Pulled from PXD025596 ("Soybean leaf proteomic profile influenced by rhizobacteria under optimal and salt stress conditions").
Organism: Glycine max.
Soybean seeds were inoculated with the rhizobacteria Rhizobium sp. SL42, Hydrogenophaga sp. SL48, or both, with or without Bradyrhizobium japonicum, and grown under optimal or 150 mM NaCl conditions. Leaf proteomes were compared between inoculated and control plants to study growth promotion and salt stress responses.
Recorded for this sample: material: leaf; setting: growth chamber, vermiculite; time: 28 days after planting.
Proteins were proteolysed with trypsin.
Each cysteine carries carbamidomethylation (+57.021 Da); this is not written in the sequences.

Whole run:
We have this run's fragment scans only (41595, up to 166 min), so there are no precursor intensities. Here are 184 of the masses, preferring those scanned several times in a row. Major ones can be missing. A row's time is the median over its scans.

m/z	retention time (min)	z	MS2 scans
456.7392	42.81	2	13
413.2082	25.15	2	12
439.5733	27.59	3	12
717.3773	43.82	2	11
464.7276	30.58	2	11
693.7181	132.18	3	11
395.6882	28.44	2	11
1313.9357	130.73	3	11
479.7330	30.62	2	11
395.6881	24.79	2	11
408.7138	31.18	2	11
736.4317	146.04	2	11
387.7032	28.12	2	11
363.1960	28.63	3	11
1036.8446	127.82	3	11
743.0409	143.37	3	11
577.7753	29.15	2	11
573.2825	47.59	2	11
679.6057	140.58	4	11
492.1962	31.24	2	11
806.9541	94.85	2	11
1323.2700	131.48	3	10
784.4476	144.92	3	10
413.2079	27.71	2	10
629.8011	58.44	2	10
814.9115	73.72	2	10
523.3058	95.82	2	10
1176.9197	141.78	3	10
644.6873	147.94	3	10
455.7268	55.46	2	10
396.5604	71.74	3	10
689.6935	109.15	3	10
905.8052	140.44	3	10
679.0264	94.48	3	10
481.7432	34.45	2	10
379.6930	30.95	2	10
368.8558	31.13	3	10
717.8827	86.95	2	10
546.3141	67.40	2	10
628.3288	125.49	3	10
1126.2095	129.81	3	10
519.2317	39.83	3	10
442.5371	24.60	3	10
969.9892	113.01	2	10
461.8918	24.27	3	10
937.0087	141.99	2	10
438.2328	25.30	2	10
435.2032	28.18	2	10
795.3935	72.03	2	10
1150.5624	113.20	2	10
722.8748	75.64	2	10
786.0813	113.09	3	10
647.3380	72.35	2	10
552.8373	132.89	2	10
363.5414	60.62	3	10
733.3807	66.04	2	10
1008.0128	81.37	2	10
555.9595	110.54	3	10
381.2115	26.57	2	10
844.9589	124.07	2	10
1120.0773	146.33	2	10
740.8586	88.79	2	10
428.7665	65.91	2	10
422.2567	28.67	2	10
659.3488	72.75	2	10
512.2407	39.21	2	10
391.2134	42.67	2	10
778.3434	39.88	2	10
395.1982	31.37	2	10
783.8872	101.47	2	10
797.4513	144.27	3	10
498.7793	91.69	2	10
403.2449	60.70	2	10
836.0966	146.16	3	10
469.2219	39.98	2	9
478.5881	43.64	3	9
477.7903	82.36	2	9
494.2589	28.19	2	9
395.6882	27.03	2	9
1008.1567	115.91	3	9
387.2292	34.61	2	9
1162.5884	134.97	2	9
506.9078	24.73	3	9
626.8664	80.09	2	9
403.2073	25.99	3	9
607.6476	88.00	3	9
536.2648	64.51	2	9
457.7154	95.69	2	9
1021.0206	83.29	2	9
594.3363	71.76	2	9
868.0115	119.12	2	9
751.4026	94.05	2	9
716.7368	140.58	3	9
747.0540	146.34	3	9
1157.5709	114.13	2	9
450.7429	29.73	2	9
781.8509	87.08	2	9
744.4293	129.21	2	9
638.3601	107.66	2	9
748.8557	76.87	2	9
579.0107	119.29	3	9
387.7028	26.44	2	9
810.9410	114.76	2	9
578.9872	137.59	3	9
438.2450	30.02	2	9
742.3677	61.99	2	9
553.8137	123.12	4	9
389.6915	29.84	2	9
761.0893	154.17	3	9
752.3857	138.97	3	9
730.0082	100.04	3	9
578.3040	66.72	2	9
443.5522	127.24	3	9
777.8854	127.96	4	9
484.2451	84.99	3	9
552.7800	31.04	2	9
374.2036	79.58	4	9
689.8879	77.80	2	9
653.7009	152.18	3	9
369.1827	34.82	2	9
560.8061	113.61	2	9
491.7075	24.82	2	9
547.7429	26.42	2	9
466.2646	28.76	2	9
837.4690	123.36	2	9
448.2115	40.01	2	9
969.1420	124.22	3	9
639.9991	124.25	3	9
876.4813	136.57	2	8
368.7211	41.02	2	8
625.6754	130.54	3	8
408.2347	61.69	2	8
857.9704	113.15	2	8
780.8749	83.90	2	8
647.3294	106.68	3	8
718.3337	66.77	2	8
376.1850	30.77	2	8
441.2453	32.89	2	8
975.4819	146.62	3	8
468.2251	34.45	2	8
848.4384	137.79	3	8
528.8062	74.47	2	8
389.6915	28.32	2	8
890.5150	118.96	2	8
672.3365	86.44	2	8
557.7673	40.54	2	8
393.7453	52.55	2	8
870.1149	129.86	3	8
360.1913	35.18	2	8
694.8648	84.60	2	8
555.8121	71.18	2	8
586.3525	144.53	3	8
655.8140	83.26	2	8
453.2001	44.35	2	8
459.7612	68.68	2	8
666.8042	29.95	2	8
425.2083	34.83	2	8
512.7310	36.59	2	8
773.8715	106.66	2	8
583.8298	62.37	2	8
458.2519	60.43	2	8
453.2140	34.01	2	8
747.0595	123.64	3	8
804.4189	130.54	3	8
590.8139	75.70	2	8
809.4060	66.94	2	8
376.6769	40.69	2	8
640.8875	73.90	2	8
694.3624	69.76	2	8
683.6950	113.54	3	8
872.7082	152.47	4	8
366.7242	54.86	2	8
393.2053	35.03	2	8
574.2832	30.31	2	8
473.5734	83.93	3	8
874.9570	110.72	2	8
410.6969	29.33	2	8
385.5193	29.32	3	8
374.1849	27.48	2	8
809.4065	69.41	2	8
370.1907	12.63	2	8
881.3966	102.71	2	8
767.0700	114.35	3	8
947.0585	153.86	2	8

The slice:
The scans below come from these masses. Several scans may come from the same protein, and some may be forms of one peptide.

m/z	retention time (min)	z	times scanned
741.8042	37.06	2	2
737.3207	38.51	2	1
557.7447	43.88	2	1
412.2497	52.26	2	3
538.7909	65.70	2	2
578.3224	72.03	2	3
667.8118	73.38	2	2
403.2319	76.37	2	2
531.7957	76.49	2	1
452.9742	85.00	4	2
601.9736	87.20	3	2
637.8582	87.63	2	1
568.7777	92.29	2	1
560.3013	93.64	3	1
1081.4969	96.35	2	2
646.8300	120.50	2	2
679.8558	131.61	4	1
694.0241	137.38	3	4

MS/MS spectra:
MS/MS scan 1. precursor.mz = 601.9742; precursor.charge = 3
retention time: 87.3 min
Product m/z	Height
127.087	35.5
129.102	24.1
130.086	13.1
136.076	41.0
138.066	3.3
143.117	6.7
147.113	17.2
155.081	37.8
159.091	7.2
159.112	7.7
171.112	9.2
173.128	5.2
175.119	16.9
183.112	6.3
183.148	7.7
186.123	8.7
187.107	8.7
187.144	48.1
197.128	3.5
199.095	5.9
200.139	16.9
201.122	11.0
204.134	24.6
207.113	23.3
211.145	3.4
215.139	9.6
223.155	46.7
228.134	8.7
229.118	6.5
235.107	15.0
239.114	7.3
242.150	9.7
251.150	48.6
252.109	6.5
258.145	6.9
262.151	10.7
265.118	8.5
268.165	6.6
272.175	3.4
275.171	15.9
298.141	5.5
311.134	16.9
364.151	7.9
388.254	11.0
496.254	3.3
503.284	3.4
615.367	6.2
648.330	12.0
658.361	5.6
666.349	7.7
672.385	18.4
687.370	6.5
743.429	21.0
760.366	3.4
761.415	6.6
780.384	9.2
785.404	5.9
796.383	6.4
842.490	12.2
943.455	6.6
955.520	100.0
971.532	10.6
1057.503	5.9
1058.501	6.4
Peak annotations:
147.11 y1 +K
204.13 y2 +G
275.17 y3 +A
388.25 y4 +L
503.28 y5 +D
666.35 y6 +Y
780.38 y7 +N
943.46 y8 +Y
1057.50 y9 +N
155.08 b2 +GP
268.17 b3 +L
129.10 y1-18
130.09 y1-17
186.12 y2-18
187.11 y2-17
258.15 y3-17
648.33 y6-18
760.37 y13-17(2+)
127.09 a2
242.15 int. LAG
136.08 immonium Y
1058.50 y9 iso1
Assignment: GPLQLTHNYNYDLAGK, probability 99%
Source protein: Glycoside hydrolase family 19 catalytic domain-containing protein (LOC100799642, I1J8E1)

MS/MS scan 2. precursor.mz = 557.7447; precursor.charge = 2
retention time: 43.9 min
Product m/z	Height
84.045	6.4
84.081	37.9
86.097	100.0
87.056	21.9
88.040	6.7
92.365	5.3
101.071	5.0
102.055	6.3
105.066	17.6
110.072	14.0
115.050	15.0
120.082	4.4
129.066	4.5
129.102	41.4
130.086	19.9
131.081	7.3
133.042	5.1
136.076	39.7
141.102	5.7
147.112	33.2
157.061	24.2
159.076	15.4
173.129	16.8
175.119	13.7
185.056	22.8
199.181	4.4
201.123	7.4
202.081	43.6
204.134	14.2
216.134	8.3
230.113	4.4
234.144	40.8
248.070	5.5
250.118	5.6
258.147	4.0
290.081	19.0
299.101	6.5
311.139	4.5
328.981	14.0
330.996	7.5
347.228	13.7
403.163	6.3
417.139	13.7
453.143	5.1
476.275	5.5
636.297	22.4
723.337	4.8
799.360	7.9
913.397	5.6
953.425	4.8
Peak annotations:
147.11 y1 +K
234.14 y2 +S
347.23 y3 +I
476.28 y4 +E
636.30 y5 +C
799.36 y6 +Y
913.40 y7 +N
202.08 b2 +SN
129.10 y1-18
130.09 y1-17
216.13 y2-18
185.06 b2-17
299.10 b3-17
173.13 int. IS-28
201.12 int. IS
290.08 int. CE
403.16 int. CEI
453.14 int. YCE
84.05 immonium E-18
84.08 immonium K-17
86.10 immonium L/I
87.06 immonium N
102.06 immonium E
133.04 immonium C(cam)
136.08 immonium Y
Assignment: SNNYCEISK, probability 99%
Source protein: Glycoside hydrolase family 19 catalytic domain-containing protein (LOC100799642, I1J8E1)

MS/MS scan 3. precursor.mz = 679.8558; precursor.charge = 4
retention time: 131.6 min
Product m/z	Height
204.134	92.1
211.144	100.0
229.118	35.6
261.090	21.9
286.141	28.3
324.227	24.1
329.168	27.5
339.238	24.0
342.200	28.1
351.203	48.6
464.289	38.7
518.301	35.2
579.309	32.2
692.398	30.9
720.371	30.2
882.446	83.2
Peak annotations:
204.13 y2 +GK
351.20 y3 +F
464.29 y4 +L
579.31 y5 +D
692.40 y6 +I
339.24 b3 +LKP
324.23 int. PII
342.20 int. LID
Assignment: LKPIIMEEWNENREELIDLFGK, probability 90%
Source protein: Uncharacterized protein (GLYMA_18G234300, A0A0R0FDI4)

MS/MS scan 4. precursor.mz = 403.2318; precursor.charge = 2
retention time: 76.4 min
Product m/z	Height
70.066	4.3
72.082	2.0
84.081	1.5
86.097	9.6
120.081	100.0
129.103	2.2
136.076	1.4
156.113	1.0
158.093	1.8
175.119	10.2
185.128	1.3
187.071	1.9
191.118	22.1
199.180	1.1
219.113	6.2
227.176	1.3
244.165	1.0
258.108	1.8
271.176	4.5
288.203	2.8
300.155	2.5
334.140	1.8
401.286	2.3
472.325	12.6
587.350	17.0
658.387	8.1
Peak annotations:
175.12 y1 +R
288.20 y2 +L
401.29 y3 +L
472.33 y4 +A
587.35 y5 +D
658.39 y6 +A
219.11 b2 +FA
334.14 b3 +D
158.09 y1-17
271.18 y2-17
191.12 a2
185.13 int. AL
187.07 int. AD
199.18 int. LL-28
227.18 int. LL
258.11 int. ADA
300.16 int. DAL
86.10 immonium L/I
120.08 immonium F
Assignment: FADALLR, probability 99%
Source protein: Uncharacterized protein (GLYMA_18G234300, A0A0R0FDI4)

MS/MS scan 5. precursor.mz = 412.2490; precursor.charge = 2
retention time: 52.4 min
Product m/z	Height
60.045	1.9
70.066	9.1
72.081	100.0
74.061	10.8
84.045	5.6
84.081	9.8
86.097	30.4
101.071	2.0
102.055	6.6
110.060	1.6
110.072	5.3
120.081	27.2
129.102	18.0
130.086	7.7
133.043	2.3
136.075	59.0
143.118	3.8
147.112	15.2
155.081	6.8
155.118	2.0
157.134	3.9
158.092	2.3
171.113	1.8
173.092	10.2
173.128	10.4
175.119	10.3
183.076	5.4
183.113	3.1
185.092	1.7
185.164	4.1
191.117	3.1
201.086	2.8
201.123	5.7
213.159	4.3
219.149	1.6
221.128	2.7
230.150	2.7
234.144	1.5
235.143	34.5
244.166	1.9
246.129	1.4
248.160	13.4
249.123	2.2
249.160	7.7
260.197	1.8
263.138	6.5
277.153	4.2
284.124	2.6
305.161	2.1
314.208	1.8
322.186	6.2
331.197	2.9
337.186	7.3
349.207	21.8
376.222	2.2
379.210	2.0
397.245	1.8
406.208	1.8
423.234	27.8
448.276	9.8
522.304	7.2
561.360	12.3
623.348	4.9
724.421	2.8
Peak annotations:
147.11 y1 +K
248.16 y2 +T
349.21 y3 +T
448.28 y4 +V
561.36 y5 +I
724.42 y6 +Y
263.14 b2 +VY
376.22 b3 +I
129.10 y1-18
130.09 y1-17
230.15 y2-18
331.20 y3-18
235.14 a2
173.13 int. VT-28
183.11 int. VT-18
185.16 int. IV-28
201.12 int. VT
213.16 int. IV
249.16 int. YI-28
277.15 int. YI
314.21 int. IVT
72.08 immonium V
74.06 immonium T
84.08 immonium K-17
86.10 immonium L/I
136.08 immonium Y
Assignment: VYIVTTK, probability 99%
Source protein: Uncharacterized protein (GLYMA_18G234300, A0A0R0FDI4)

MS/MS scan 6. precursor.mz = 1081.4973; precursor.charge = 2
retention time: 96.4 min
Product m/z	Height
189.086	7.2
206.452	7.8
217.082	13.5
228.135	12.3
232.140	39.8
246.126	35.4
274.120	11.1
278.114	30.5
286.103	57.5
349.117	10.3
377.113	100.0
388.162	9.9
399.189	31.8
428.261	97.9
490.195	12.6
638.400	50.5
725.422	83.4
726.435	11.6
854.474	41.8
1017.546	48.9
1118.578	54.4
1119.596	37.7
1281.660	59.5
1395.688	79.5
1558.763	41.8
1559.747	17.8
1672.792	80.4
Peak annotations:
232.14 y2 +GR
428.26 y4 +PV
638.40 y6 +PL
725.42 y7 +S
854.47 y8 +E
1017.55 y9 +Y
1118.58 y10 +T
1281.66 y11 +Y
1395.69 y12 +N
1558.76 y13 +Y
1672.79 y14 +N
217.08 b2 +SE
377.11 b3 +C
490.20 b4 +I
189.09 a2
349.12 a3
228.14 int. IN
246.13 int. CI-28
274.12 int. CI
278.11 int. NY
388.16 int. CIN
Assignment: SECINYNYTYESPLPVGR, probability 99%
Source protein: Proteasome subunit alpha type (LOC100792921, I1M8A5)

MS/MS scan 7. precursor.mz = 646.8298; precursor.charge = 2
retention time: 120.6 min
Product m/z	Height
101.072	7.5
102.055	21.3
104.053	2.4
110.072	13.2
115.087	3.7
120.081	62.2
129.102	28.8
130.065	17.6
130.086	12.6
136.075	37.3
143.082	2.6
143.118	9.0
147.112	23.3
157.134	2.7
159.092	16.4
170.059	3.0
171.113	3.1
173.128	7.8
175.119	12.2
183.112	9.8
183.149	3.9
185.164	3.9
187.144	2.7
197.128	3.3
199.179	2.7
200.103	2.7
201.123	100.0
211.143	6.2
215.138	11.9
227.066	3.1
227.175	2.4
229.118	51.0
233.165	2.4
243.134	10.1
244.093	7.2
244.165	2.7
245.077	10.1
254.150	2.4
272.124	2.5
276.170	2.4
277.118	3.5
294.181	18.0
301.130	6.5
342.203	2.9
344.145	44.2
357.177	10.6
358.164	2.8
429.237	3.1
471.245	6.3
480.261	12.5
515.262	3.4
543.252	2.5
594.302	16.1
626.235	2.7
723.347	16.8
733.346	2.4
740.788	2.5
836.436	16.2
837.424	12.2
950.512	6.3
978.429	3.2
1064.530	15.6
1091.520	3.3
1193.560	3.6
Peak annotations:
147.11 y1 +K
294.18 y2 +F
480.26 y3 +W
594.30 y4 +N
723.35 y5 +E
836.44 y6 +L
1064.53 y8 +DI
229.12 b2 +VE
344.15 b3 +D
129.10 y1-18
130.09 y1-17
276.17 y2-18
201.12 a2
199.18 int. IL-28
215.14 int. LE-28
227.07 int. ED-18
227.18 int. IL
243.13 int. LE
244.09 int. EN
245.08 int. ED
301.13 int. NW
342.20 int. DIL
357.18 int. LEN
471.25 int. EDIL
543.25 int. LENW
102.06 immonium E
120.08 immonium F
159.09 immonium W
Assignment: VEDILENWFK, probability 99%
Source protein: Uncharacterized protein (GLYMA_18G234300, A0A0R0FDI4)

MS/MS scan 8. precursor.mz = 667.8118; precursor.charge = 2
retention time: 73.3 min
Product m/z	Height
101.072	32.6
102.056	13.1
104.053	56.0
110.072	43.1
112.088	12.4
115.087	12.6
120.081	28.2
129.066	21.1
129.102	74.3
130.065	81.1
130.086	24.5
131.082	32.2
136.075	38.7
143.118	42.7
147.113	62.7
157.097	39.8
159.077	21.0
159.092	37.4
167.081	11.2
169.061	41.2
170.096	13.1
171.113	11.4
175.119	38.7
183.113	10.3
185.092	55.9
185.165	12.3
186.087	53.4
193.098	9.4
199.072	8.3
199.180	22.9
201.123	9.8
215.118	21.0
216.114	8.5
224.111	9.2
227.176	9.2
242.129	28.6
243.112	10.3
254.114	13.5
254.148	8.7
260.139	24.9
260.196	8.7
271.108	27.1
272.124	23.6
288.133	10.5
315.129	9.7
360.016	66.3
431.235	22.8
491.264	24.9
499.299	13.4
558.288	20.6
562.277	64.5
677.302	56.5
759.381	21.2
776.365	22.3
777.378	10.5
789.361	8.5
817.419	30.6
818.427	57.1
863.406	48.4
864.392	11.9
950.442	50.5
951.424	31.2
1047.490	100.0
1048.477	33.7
Peak annotations:
175.12 y1 +R
431.24 y4 +AAN
562.28 y5 +M
677.30 y6 +D
776.37 y7 +V
863.41 y8 +S
950.44 y9 +S
1047.49 y10 +P
288.13 b2 +WT
260.14 a2
254.11 int. PSS-18
272.12 int. PSS
104.05 immonium M
112.09 immonium R-17
159.09 immonium W
Assignment: WTPSSVDMAANR, probability 99%
Source protein: Glycoside hydrolase family 19 catalytic domain-containing protein (LOC100799642, I1J8E1)

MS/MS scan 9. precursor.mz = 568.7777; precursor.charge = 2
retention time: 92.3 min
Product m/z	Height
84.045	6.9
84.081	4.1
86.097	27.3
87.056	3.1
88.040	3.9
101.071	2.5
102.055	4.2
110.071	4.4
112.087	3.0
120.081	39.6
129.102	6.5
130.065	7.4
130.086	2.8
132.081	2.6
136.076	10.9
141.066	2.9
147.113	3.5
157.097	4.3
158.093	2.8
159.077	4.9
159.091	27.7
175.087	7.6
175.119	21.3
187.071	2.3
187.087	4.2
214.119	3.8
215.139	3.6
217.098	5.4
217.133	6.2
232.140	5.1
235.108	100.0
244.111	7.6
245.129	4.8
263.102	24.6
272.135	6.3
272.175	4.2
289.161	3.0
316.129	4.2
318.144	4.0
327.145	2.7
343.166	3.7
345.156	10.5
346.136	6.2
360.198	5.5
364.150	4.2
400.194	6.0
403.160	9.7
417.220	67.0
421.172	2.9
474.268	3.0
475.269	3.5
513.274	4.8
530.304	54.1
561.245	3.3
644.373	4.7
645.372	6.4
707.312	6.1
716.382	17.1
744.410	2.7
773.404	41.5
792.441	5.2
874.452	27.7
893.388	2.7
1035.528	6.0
Peak annotations:
175.12 y1 +R
289.16 y2 +N
360.20 y3 +A
417.22 y4 +G
530.30 y5 +I
716.38 y6 +W
773.40 y7 +G
874.45 y8 +T
263.10 b2 +DF
364.15 b3 +T
421.17 b4 +G
158.09 y1-17
272.14 y2-17
400.19 y4-17
513.27 y5-17
346.14 b3-18
403.16 b4-18
88.04 a1
235.11 a2
141.07 int. TG-18
159.08 int. TG
327.15 int. TGW-18
345.16 int. TGW
86.10 immonium L/I
87.06 immonium N
112.09 immonium R-17
120.08 immonium F
159.09 immonium W
Assignment: DFTGWIGANR, probability 99%
Source protein: Uncharacterized protein (GLYMA_18G234300, A0A0R0FDI4)

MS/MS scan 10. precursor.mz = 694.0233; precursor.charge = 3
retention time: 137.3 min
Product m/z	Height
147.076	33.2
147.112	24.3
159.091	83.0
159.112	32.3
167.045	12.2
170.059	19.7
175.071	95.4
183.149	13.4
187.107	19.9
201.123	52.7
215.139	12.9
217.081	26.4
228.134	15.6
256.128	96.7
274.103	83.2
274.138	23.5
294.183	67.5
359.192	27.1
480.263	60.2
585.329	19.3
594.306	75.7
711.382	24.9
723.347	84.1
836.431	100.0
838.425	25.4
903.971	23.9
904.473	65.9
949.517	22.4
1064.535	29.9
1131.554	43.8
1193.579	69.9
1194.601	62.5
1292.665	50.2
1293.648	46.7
Relative to scan 7, the neutral mass is about 787.40 Da heavier. Shared peaks include scan 7's y1, y2, y3, y4, y5, y6 and y8. Moved by the same mass: scan 7's b3 to 1131.55 (b11 here).
Peak annotations:
147.11 y1 +K
294.18 y2 +F
480.26 y3 +W
594.31 y4 +N
723.35 y5 +E
836.43 y6 +L
949.52 y7 +I
1064.54 y8 +D
1193.58 y9 +E
1292.67 y10 +V
903.97 y15(2+)
175.07 b2 +SS
274.14 b3 +V
1131.55 b11
256.13 b3-18
147.08 a2
159.11 int. SV-28
187.11 int. SV
217.08 int. SE
274.10 int. SEG
159.09 immonium W
Assignment: SSVSEGLKVEDILENWFK, probability 99%
Source protein: Uncharacterized protein (GLYMA_18G234300, A0A0R0FDI4)

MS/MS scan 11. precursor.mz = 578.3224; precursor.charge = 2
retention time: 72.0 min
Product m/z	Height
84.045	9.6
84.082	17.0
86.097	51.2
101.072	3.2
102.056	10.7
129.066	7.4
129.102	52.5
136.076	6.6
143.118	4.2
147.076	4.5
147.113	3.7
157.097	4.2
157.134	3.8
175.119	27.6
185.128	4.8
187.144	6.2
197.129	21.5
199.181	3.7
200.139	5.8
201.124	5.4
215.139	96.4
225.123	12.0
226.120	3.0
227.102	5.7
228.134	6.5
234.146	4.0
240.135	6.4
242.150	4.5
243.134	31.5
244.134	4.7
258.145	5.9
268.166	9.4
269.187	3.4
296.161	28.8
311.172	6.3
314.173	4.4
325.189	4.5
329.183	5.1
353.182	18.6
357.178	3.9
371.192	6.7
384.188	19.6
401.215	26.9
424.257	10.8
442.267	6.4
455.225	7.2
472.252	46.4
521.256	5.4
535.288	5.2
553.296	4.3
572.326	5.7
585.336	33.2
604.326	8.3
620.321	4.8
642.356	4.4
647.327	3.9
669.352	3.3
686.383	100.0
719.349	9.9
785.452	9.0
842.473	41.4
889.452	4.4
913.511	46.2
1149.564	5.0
Peak annotations:
175.12 y1 +R
401.22 y3 +PE
472.25 y4 +A
585.34 y5 +I
686.38 y6 +T
785.45 y7 +V
842.47 y8 +G
913.51 y9 +A
243.13 b2 +EL
314.17 b3 +A
371.19 b4 +G
384.19 y3-17
455.23 y4-17
669.35 y6-17
225.12 b2-18
296.16 b3-18
353.18 b4-18
553.30 b6-18
102.06 a1
215.14 a2
101.07 int. AG-28
129.07 int. AG
129.10 int. GV-28
157.10 int. GV
157.13 int. LA-28
185.13 int. LA
201.12 int. VT
227.10 int. PE
228.13 int. AGV
240.14 int. GVT-18
242.15 int. LAG
258.15 int. GVT
329.18 int. AGVT
84.05 immonium E-18
86.10 immonium L/I
Assignment: ELAGVTIAPER, probability 99%
Source protein: Uncharacterized protein (GLYMA_18G234300, A0A0R0FDI4)

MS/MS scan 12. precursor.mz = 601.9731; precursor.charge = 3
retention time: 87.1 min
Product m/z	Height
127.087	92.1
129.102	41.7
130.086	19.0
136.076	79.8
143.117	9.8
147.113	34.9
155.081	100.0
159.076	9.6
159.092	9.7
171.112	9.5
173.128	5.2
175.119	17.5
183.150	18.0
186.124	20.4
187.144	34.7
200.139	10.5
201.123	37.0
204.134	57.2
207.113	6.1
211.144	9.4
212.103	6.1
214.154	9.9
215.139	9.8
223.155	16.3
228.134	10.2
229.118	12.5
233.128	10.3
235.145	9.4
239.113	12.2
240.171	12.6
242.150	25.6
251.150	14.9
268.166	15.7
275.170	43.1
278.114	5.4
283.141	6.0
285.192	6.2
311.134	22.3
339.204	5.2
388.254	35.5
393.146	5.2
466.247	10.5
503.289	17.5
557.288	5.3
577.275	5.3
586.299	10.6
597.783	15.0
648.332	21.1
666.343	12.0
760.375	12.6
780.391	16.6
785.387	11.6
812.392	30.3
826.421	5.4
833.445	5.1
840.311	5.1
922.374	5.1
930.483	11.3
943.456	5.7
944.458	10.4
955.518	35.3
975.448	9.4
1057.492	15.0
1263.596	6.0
The same precursor as scan 1 and at about the same time. Recurring here: scan 1's y2, y3, y4, y5, y6, y7, y8 and y9.
Peak annotations:
147.11 y1 +K
204.13 y2 +G
275.17 y3 +A
388.25 y4 +L
503.29 y5 +D
666.34 y6 +Y
780.39 y7 +N
943.46 y8 +Y
1057.49 y9 +N
597.78 y10(2+) +H
155.08 b2 +GP
268.17 b3 +L
129.10 y1-18
130.09 y1-17
186.12 y2-18
648.33 y6-18
760.38 y13-17(2+)
127.09 a2
240.17 a3
183.15 int. PL-28
187.14 int. LT-28
201.12 int. DL-28
211.14 int. PL
214.15 int. LQ-28
215.14 int. LT
229.12 int. DL
239.11 int. TH
242.15 int. LQ
278.11 int. NY
339.20 int. PLQ
136.08 immonium Y
Assignment: GPLQLTHNYNYDLAGK, probability 99%
Source protein: Glycoside hydrolase family 19 catalytic domain-containing protein (LOC100799642, I1J8E1)

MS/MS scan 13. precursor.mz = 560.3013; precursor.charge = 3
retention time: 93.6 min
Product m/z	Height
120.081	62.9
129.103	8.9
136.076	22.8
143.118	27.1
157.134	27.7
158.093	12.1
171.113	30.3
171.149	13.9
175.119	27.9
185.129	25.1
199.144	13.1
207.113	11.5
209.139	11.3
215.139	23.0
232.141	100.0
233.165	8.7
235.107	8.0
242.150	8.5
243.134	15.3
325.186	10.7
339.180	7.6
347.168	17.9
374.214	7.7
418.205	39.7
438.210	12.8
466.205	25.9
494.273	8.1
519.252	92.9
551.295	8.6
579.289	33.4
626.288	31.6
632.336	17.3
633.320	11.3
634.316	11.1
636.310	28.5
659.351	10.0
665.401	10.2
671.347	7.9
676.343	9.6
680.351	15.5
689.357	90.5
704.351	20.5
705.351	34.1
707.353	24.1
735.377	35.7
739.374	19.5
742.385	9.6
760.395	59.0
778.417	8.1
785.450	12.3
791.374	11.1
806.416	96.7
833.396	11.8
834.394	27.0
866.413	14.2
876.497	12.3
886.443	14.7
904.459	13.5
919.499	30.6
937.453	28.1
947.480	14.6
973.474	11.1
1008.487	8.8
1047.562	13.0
Peak annotations:
175.12 y1 +R
232.14 y2 +G
347.17 y3 +D
418.21 y4 +A
519.25 y5 +T
632.34 y6 +L
689.36 y7 +G
760.40 y8 +A
466.21 b4
579.29 b5 +I
636.31 b6 +G
735.38 b7 +V
806.42 b8 +A
919.50 b9 +I
1047.56 b11 +AG
158.09 y1-17
671.35 y7-18
742.39 y8-18
438.21 a4
551.30 a5
778.42 a8
143.12 int. IG-28
157.13 int. AI-28
171.11 int. IG
185.13 int. AI
215.14 int. LT
242.15 int. IAG
Assignment: VDNHIGVAIAGLTADGR, probability 99%
Source protein: Proteasome subunit alpha type (LOC100792921, I1M8A5)

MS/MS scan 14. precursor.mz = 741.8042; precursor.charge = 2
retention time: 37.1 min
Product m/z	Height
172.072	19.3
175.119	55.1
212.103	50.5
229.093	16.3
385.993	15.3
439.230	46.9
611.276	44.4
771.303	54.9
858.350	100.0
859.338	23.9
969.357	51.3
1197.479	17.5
Peak annotations:
175.12 y1 +R
439.23 y3 +YT
611.28 y5 +GD
771.30 y6 +C
858.35 y7 +S
1197.48 y10 +PNQ
172.07 b2 +NG
229.09 b3 +G
969.36 y8-17
212.10 int. PN
Assignment: NGGGPNQSCGDYTR, probability 99%
Source protein: Rapid ALkalinization Factor (LOC100817510, K7MWA5)

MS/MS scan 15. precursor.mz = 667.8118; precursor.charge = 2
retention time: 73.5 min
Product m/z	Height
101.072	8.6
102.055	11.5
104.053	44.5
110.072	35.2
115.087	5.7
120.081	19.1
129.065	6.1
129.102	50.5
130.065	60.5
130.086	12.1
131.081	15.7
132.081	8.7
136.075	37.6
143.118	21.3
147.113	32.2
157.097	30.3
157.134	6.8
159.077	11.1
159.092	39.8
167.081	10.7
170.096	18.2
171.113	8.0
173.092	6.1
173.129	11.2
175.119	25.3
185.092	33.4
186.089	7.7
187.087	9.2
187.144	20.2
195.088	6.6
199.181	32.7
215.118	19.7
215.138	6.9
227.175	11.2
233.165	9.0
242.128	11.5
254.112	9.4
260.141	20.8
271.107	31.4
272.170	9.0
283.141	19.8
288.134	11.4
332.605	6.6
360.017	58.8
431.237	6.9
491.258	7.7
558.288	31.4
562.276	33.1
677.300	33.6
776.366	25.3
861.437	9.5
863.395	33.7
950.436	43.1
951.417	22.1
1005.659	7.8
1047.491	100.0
The same precursor as scan 8 and at about the same time. Recurring here: scan 8's y1, y4, y5, y6, y7, y8, y9 and y10.
Peak annotations:
175.12 y1 +R
431.24 y4 +AAN
562.28 y5 +M
677.30 y6 +D
776.37 y7 +V
863.40 y8 +S
950.44 y9 +S
1047.49 y10 +P
288.13 b2 +WT
260.14 a2
104.05 immonium M
159.09 immonium W
Assignment: WTPSSVDMAANR, probability 99%
Source protein: Glycoside hydrolase family 19 catalytic domain-containing protein (LOC100799642, I1J8E1)

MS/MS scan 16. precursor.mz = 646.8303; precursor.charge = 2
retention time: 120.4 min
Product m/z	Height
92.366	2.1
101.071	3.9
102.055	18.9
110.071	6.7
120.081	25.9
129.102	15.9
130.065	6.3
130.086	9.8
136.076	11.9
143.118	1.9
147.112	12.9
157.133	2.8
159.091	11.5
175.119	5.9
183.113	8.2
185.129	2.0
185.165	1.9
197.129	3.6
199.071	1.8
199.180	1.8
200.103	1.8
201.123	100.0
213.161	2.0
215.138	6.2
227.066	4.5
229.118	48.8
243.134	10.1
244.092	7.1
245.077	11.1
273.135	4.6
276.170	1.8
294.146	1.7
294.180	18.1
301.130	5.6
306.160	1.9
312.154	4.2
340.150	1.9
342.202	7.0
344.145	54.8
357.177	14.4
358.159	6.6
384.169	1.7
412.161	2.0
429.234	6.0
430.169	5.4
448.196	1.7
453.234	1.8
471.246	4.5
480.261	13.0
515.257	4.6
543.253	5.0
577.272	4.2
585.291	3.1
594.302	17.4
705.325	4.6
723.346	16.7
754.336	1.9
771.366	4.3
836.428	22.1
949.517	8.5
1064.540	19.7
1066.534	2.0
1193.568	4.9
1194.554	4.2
Same precursor as scan 7 and at about the same time. The peaks in common include that scan's b3, y1, y2, y3, y4, y5, y6 and y8.
Peak annotations:
147.11 y1 +K
294.18 y2 +F
480.26 y3 +W
594.30 y4 +N
723.35 y5 +E
836.43 y6 +L
949.52 y7 +I
1064.54 y8 +D
229.12 b2 +VE
344.15 b3 +D
129.10 y1-18
130.09 y1-17
276.17 y2-18
577.27 y4-17
201.12 a2
215.14 int. LE-28
227.07 int. ED-18
243.13 int. LE
244.09 int. EN
245.08 int. ED
273.14 int. NW-28
301.13 int. NW
340.15 int. EDI-18
342.20 int. DIL
357.18 int. LEN
358.16 int. EDI
412.16 int. ENW-18
430.17 int. ENW
448.20 int. NWF
471.25 int. EDIL
543.25 int. LENW
102.06 immonium E
120.08 immonium F
159.09 immonium W
Assignment: VEDILENWFK, probability 99%
Source protein: Uncharacterized protein (GLYMA_18G234300, A0A0R0FDI4)

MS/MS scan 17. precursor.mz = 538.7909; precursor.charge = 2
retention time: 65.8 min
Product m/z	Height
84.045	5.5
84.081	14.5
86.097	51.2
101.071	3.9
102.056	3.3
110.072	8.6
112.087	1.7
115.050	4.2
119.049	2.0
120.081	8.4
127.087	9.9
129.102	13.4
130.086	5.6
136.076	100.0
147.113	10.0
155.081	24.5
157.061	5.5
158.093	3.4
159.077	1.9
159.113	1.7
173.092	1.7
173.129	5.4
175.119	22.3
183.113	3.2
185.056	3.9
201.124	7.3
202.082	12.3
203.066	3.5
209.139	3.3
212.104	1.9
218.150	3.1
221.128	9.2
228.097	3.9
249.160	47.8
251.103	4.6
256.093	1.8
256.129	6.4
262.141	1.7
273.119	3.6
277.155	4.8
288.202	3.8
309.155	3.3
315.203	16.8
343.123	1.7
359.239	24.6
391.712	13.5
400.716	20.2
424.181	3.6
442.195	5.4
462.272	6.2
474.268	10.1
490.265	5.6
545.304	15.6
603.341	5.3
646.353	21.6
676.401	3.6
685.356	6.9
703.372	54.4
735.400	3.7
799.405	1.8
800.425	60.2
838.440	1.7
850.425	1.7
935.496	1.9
Peak annotations:
175.12 y1 +R
288.20 y2 +L
359.24 y3 +A
474.27 y4 +D
545.30 y5 +A
646.35 y6 +T
703.37 y7 +G
800.43 y8 +P
400.72 y8(2+)
277.16 b2 +LY
158.09 y1-17
685.36 y7-18
391.71 y8-18(2+)
249.16 a2
127.09 int. PG-28
155.08 int. PG
159.08 int. GT
173.09 int. TA
256.13 int. PGT
442.20 int. PGTAD
86.10 immonium L/I
112.09 immonium R-17
136.08 immonium Y
Assignment: LYPGTADALR, probability 99%
Source protein: Uncharacterized protein (GLYMA_18G234300, A0A0R0FDI4)

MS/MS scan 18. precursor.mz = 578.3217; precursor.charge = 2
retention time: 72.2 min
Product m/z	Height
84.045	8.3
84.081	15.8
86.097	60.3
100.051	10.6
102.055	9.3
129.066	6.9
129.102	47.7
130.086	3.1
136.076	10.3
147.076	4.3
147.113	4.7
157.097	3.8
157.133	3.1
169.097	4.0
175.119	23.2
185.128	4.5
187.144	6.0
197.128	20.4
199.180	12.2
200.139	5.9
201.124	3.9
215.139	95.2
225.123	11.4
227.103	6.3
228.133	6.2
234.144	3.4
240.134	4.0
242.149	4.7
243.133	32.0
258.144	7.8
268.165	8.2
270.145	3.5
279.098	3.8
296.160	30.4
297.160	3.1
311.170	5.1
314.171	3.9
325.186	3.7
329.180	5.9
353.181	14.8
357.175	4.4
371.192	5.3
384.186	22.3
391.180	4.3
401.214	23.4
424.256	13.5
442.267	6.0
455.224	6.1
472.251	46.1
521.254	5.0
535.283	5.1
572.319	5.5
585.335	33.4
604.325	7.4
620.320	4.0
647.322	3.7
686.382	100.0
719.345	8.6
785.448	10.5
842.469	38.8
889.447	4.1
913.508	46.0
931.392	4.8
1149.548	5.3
Same precursor as scan 11 and at about the same time. Shared peaks include that scan's y1, y3, y4, y5, y6, y7, y8 and y9.
Peak annotations:
175.12 y1 +R
401.21 y3 +PE
472.25 y4 +A
585.34 y5 +I
686.38 y6 +T
785.45 y7 +V
842.47 y8 +G
913.51 y9 +A
243.13 b2 +EL
314.17 b3 +A
371.19 b4 +G
384.19 y3-17
455.22 y4-17
225.12 b2-18
296.16 b3-18
353.18 b4-18
102.06 a1
215.14 a2
129.07 int. AG
129.10 int. GV-28
157.10 int. GV
157.13 int. LA-28
169.10 int. AP
185.13 int. LA
201.12 int. VT
227.10 int. PE
228.13 int. AGV
240.13 int. GVT-18
242.15 int. LAG
258.14 int. GVT
329.18 int. AGVT
84.05 immonium E-18
86.10 immonium L/I
Assignment: ELAGVTIAPER, probability 99%
Source protein: Uncharacterized protein (GLYMA_18G234300, A0A0R0FDI4)

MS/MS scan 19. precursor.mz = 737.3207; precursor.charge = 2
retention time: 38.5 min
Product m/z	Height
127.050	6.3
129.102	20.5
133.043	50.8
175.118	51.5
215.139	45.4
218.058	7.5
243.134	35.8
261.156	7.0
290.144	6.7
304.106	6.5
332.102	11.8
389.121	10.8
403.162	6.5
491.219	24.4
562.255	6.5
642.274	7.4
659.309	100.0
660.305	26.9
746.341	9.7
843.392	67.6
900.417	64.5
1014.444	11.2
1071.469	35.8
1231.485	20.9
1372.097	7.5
Peak annotations:
175.12 y1 +R
290.14 y2 +D
491.22 y4 +SN
562.26 y5 +A
659.31 y6 +P
746.34 y7 +S
843.39 y8 +P
900.42 y9 +G
1014.44 y10 +N
1071.47 y11 +G
243.13 b2 +IE
403.16 b3 +C
642.27 y6-17
215.14 a2
218.06 int. CG
332.10 int. CGN
389.12 int. CGNG
133.04 immonium C(cam)
Assignment: IECGNGPSPASNDR, probability 99%
Source protein: Glycoside hydrolase family 19 catalytic domain-containing protein (LOC100799642, I1J8E1)

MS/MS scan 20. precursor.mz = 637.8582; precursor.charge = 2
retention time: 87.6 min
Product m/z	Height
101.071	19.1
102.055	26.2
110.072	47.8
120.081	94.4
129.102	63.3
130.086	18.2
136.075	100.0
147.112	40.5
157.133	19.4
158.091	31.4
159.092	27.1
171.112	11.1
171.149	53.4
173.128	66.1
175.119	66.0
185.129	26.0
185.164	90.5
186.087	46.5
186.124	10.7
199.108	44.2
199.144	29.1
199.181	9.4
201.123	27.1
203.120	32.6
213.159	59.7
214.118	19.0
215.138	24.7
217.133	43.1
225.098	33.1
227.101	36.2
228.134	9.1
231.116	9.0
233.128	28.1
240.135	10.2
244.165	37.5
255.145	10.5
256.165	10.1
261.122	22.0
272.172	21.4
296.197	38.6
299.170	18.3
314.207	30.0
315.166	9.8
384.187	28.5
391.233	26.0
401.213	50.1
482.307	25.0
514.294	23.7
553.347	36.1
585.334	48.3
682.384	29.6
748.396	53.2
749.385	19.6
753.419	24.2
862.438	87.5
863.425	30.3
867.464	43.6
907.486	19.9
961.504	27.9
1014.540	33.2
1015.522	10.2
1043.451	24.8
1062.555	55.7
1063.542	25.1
Peak annotations:
175.12 y1 +R
401.21 y3 +PE
514.29 y4 +L
585.33 y5 +A
748.40 y6 +Y
862.44 y7 +N
961.50 y8 +V
1062.56 y9 +T
213.16 b2 +VL
314.21 b3 +T
158.09 y1-17
384.19 y3-17
296.20 b3-18
185.16 a2
315.17 int. TVN
102.06 immonium E
136.08 immonium Y
Assignment: VLTVNYALPER, probability 99%
Source protein: RRM domain-containing protein (LOC100787326, K7K262)

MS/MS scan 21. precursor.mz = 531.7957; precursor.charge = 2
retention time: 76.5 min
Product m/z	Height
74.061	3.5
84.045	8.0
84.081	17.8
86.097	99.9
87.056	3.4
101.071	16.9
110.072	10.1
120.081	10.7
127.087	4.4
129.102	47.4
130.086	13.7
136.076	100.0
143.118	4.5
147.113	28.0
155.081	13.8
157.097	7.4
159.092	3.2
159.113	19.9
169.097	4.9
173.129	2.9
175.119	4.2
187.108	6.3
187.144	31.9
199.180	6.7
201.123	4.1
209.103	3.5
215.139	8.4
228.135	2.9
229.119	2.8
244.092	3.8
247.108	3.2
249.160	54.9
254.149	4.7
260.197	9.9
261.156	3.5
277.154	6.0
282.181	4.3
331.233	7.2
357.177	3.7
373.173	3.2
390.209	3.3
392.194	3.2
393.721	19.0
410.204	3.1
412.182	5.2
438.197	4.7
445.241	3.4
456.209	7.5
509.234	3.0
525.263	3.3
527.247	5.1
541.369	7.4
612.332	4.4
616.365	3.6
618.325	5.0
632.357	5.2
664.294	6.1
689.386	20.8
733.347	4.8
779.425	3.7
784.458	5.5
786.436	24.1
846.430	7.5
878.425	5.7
Peak annotations:
147.11 y1 +K
260.20 y2 +L
331.23 y3 +A
632.36 y6 +VSD
689.39 y7 +G
786.44 y8 +P
393.72 y8(2+)
277.15 b2 +LY
129.10 y1-18
130.09 y1-17
249.16 a2
127.09 int. PG-28
155.08 int. PG
157.10 int. GV
159.11 int. VS-28
169.10 int. VS-18
187.11 int. VS
254.15 int. PGV
373.17 int. VSDA
456.21 int. PGVSD
527.25 int. PGVSDA
84.08 immonium K-17
86.10 immonium L/I
136.08 immonium Y
Assignment: LYPGVSDALK, probability 99%
Source protein: a variant or close relative of Uncharacterized protein (GLYMA_18G234300, A0A0R0FDI4)

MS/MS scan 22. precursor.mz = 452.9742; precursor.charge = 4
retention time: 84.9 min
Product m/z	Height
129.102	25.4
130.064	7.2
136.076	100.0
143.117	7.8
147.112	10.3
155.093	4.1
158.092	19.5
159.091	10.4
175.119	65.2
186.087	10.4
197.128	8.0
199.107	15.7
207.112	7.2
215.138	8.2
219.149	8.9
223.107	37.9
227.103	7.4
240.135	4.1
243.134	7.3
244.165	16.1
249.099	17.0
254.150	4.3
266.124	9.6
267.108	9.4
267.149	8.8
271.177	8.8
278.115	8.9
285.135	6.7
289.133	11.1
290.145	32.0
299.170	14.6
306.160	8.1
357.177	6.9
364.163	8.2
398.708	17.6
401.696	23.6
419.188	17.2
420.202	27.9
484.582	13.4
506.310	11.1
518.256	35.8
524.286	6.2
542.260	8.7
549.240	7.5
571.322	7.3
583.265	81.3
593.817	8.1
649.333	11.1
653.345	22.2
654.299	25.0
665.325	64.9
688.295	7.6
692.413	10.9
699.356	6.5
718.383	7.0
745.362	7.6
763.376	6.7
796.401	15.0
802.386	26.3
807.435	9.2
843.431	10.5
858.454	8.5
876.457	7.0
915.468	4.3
Peak annotations:
175.12 y1 +R
290.15 y2 +D
419.19 y3 +E
518.26 y4 +V
665.33 y5 +F
802.39 y6 +H
401.70 y6(2+)
915.47 y7 +L
593.82 y10(2+) +GLT
484.58 y12(3+) +HQ
158.09 y1-17
649.33 y11-17(2+)
299.17 int. QGL
364.16 int. PEH
549.24 int. PEHQG
Assignment: MPEHQGLTLHFVEDR, probability 99%
Source protein: Uncharacterized protein (GLYMA_18G234300, A0A0R0FDI4)

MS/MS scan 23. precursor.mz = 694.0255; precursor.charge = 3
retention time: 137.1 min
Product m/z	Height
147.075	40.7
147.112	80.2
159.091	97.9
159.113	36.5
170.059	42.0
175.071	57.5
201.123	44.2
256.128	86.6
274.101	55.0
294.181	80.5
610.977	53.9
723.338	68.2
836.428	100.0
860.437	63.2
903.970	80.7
The same precursor as scan 10 and at about the same time. The peaks in common include scan 10's b2, y1, y2, y5, y6 and y15(2+).
Peak annotations:
147.11 y1 +K
294.18 y2 +F
723.34 y5 +ENW
836.43 y6 +L
860.44 y14(2+)
903.97 y15(2+) +S
175.07 b2 +SS
256.13 b3-18
147.08 a2
274.10 int. SEG
159.09 immonium W
Assignment: SSVSEGLKVEDILENWFK, probability 90%
Source protein: Uncharacterized protein (GLYMA_18G234300, A0A0R0FDI4)

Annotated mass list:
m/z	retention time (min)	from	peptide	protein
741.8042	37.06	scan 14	NGGGPNQSCGDYTR	Rapid ALkalinization Factor (K7MWA5)
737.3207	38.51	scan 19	IECGNGPSPASNDR	Glycoside hydrolase family 19 catalytic domain-containing protein (I1J8E1)
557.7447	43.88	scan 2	SNNYCEISK	Glycoside hydrolase family 19 catalytic domain-containing protein (I1J8E1)
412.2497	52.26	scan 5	VYIVTTK	Uncharacterized protein (A0A0R0FDI4)
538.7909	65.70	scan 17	LYPGTADALR	Uncharacterized protein (A0A0R0FDI4)
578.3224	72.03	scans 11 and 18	ELAGVTIAPER	Uncharacterized protein (A0A0R0FDI4)
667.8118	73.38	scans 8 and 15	WTPSSVDMAANR	Glycoside hydrolase family 19 catalytic domain-containing protein (I1J8E1)
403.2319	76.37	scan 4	FADALLR	Uncharacterized protein (A0A0R0FDI4)
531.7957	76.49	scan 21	LYPGVSDALK	a variant or close relative of Uncharacterized protein (A0A0R0FDI4)
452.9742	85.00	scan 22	MPEHQGLTLHFVEDR	Uncharacterized protein (A0A0R0FDI4)
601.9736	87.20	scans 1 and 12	GPLQLTHNYNYDLAGK	Glycoside hydrolase family 19 catalytic domain-containing protein (I1J8E1)
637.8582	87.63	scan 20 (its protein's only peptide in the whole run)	VLTVNYALPER	RRM domain-containing protein (K7K262) (rests on one peptide)
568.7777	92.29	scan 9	DFTGWIGANR	Uncharacterized protein (A0A0R0FDI4)
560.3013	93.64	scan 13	VDNHIGVAIAGLTADGR	Proteasome subunit alpha type (I1M8A5)
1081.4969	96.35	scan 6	SECINYNYTYESPLPVGR	Proteasome subunit alpha type (I1M8A5)
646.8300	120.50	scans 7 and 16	VEDILENWFK	Uncharacterized protein (A0A0R0FDI4)
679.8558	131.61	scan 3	LKPIIMEEWNENREELIDLFGK	Uncharacterized protein (A0A0R0FDI4)
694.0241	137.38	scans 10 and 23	SSVSEGLKVEDILENWFK	Uncharacterized protein (A0A0R0FDI4)

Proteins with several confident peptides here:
- Scans 1, 2, 8, 12, 15 and 19: 4 peptides of Glycoside hydrolase family 19 catalytic domain-containing protein (LOC100799642, I1J8E1). These scans cover residues 124-132, 145-160, 206-217 and 232-245 of its 275 residues.
- Scans 3, 4, 5, 7, 9, 10, 11, 16, 17, 18, 21, 22 and 23: 10 peptides of Uncharacterized protein (GLYMA_18G234300, A0A0R0FDI4) or of its close relatives.
- Scans 6 and 13: 2 peptides of Proteasome subunit alpha type (LOC100792921, I1M8A5). These scans cover residues 66-82 and 90-107 of its 288 residues.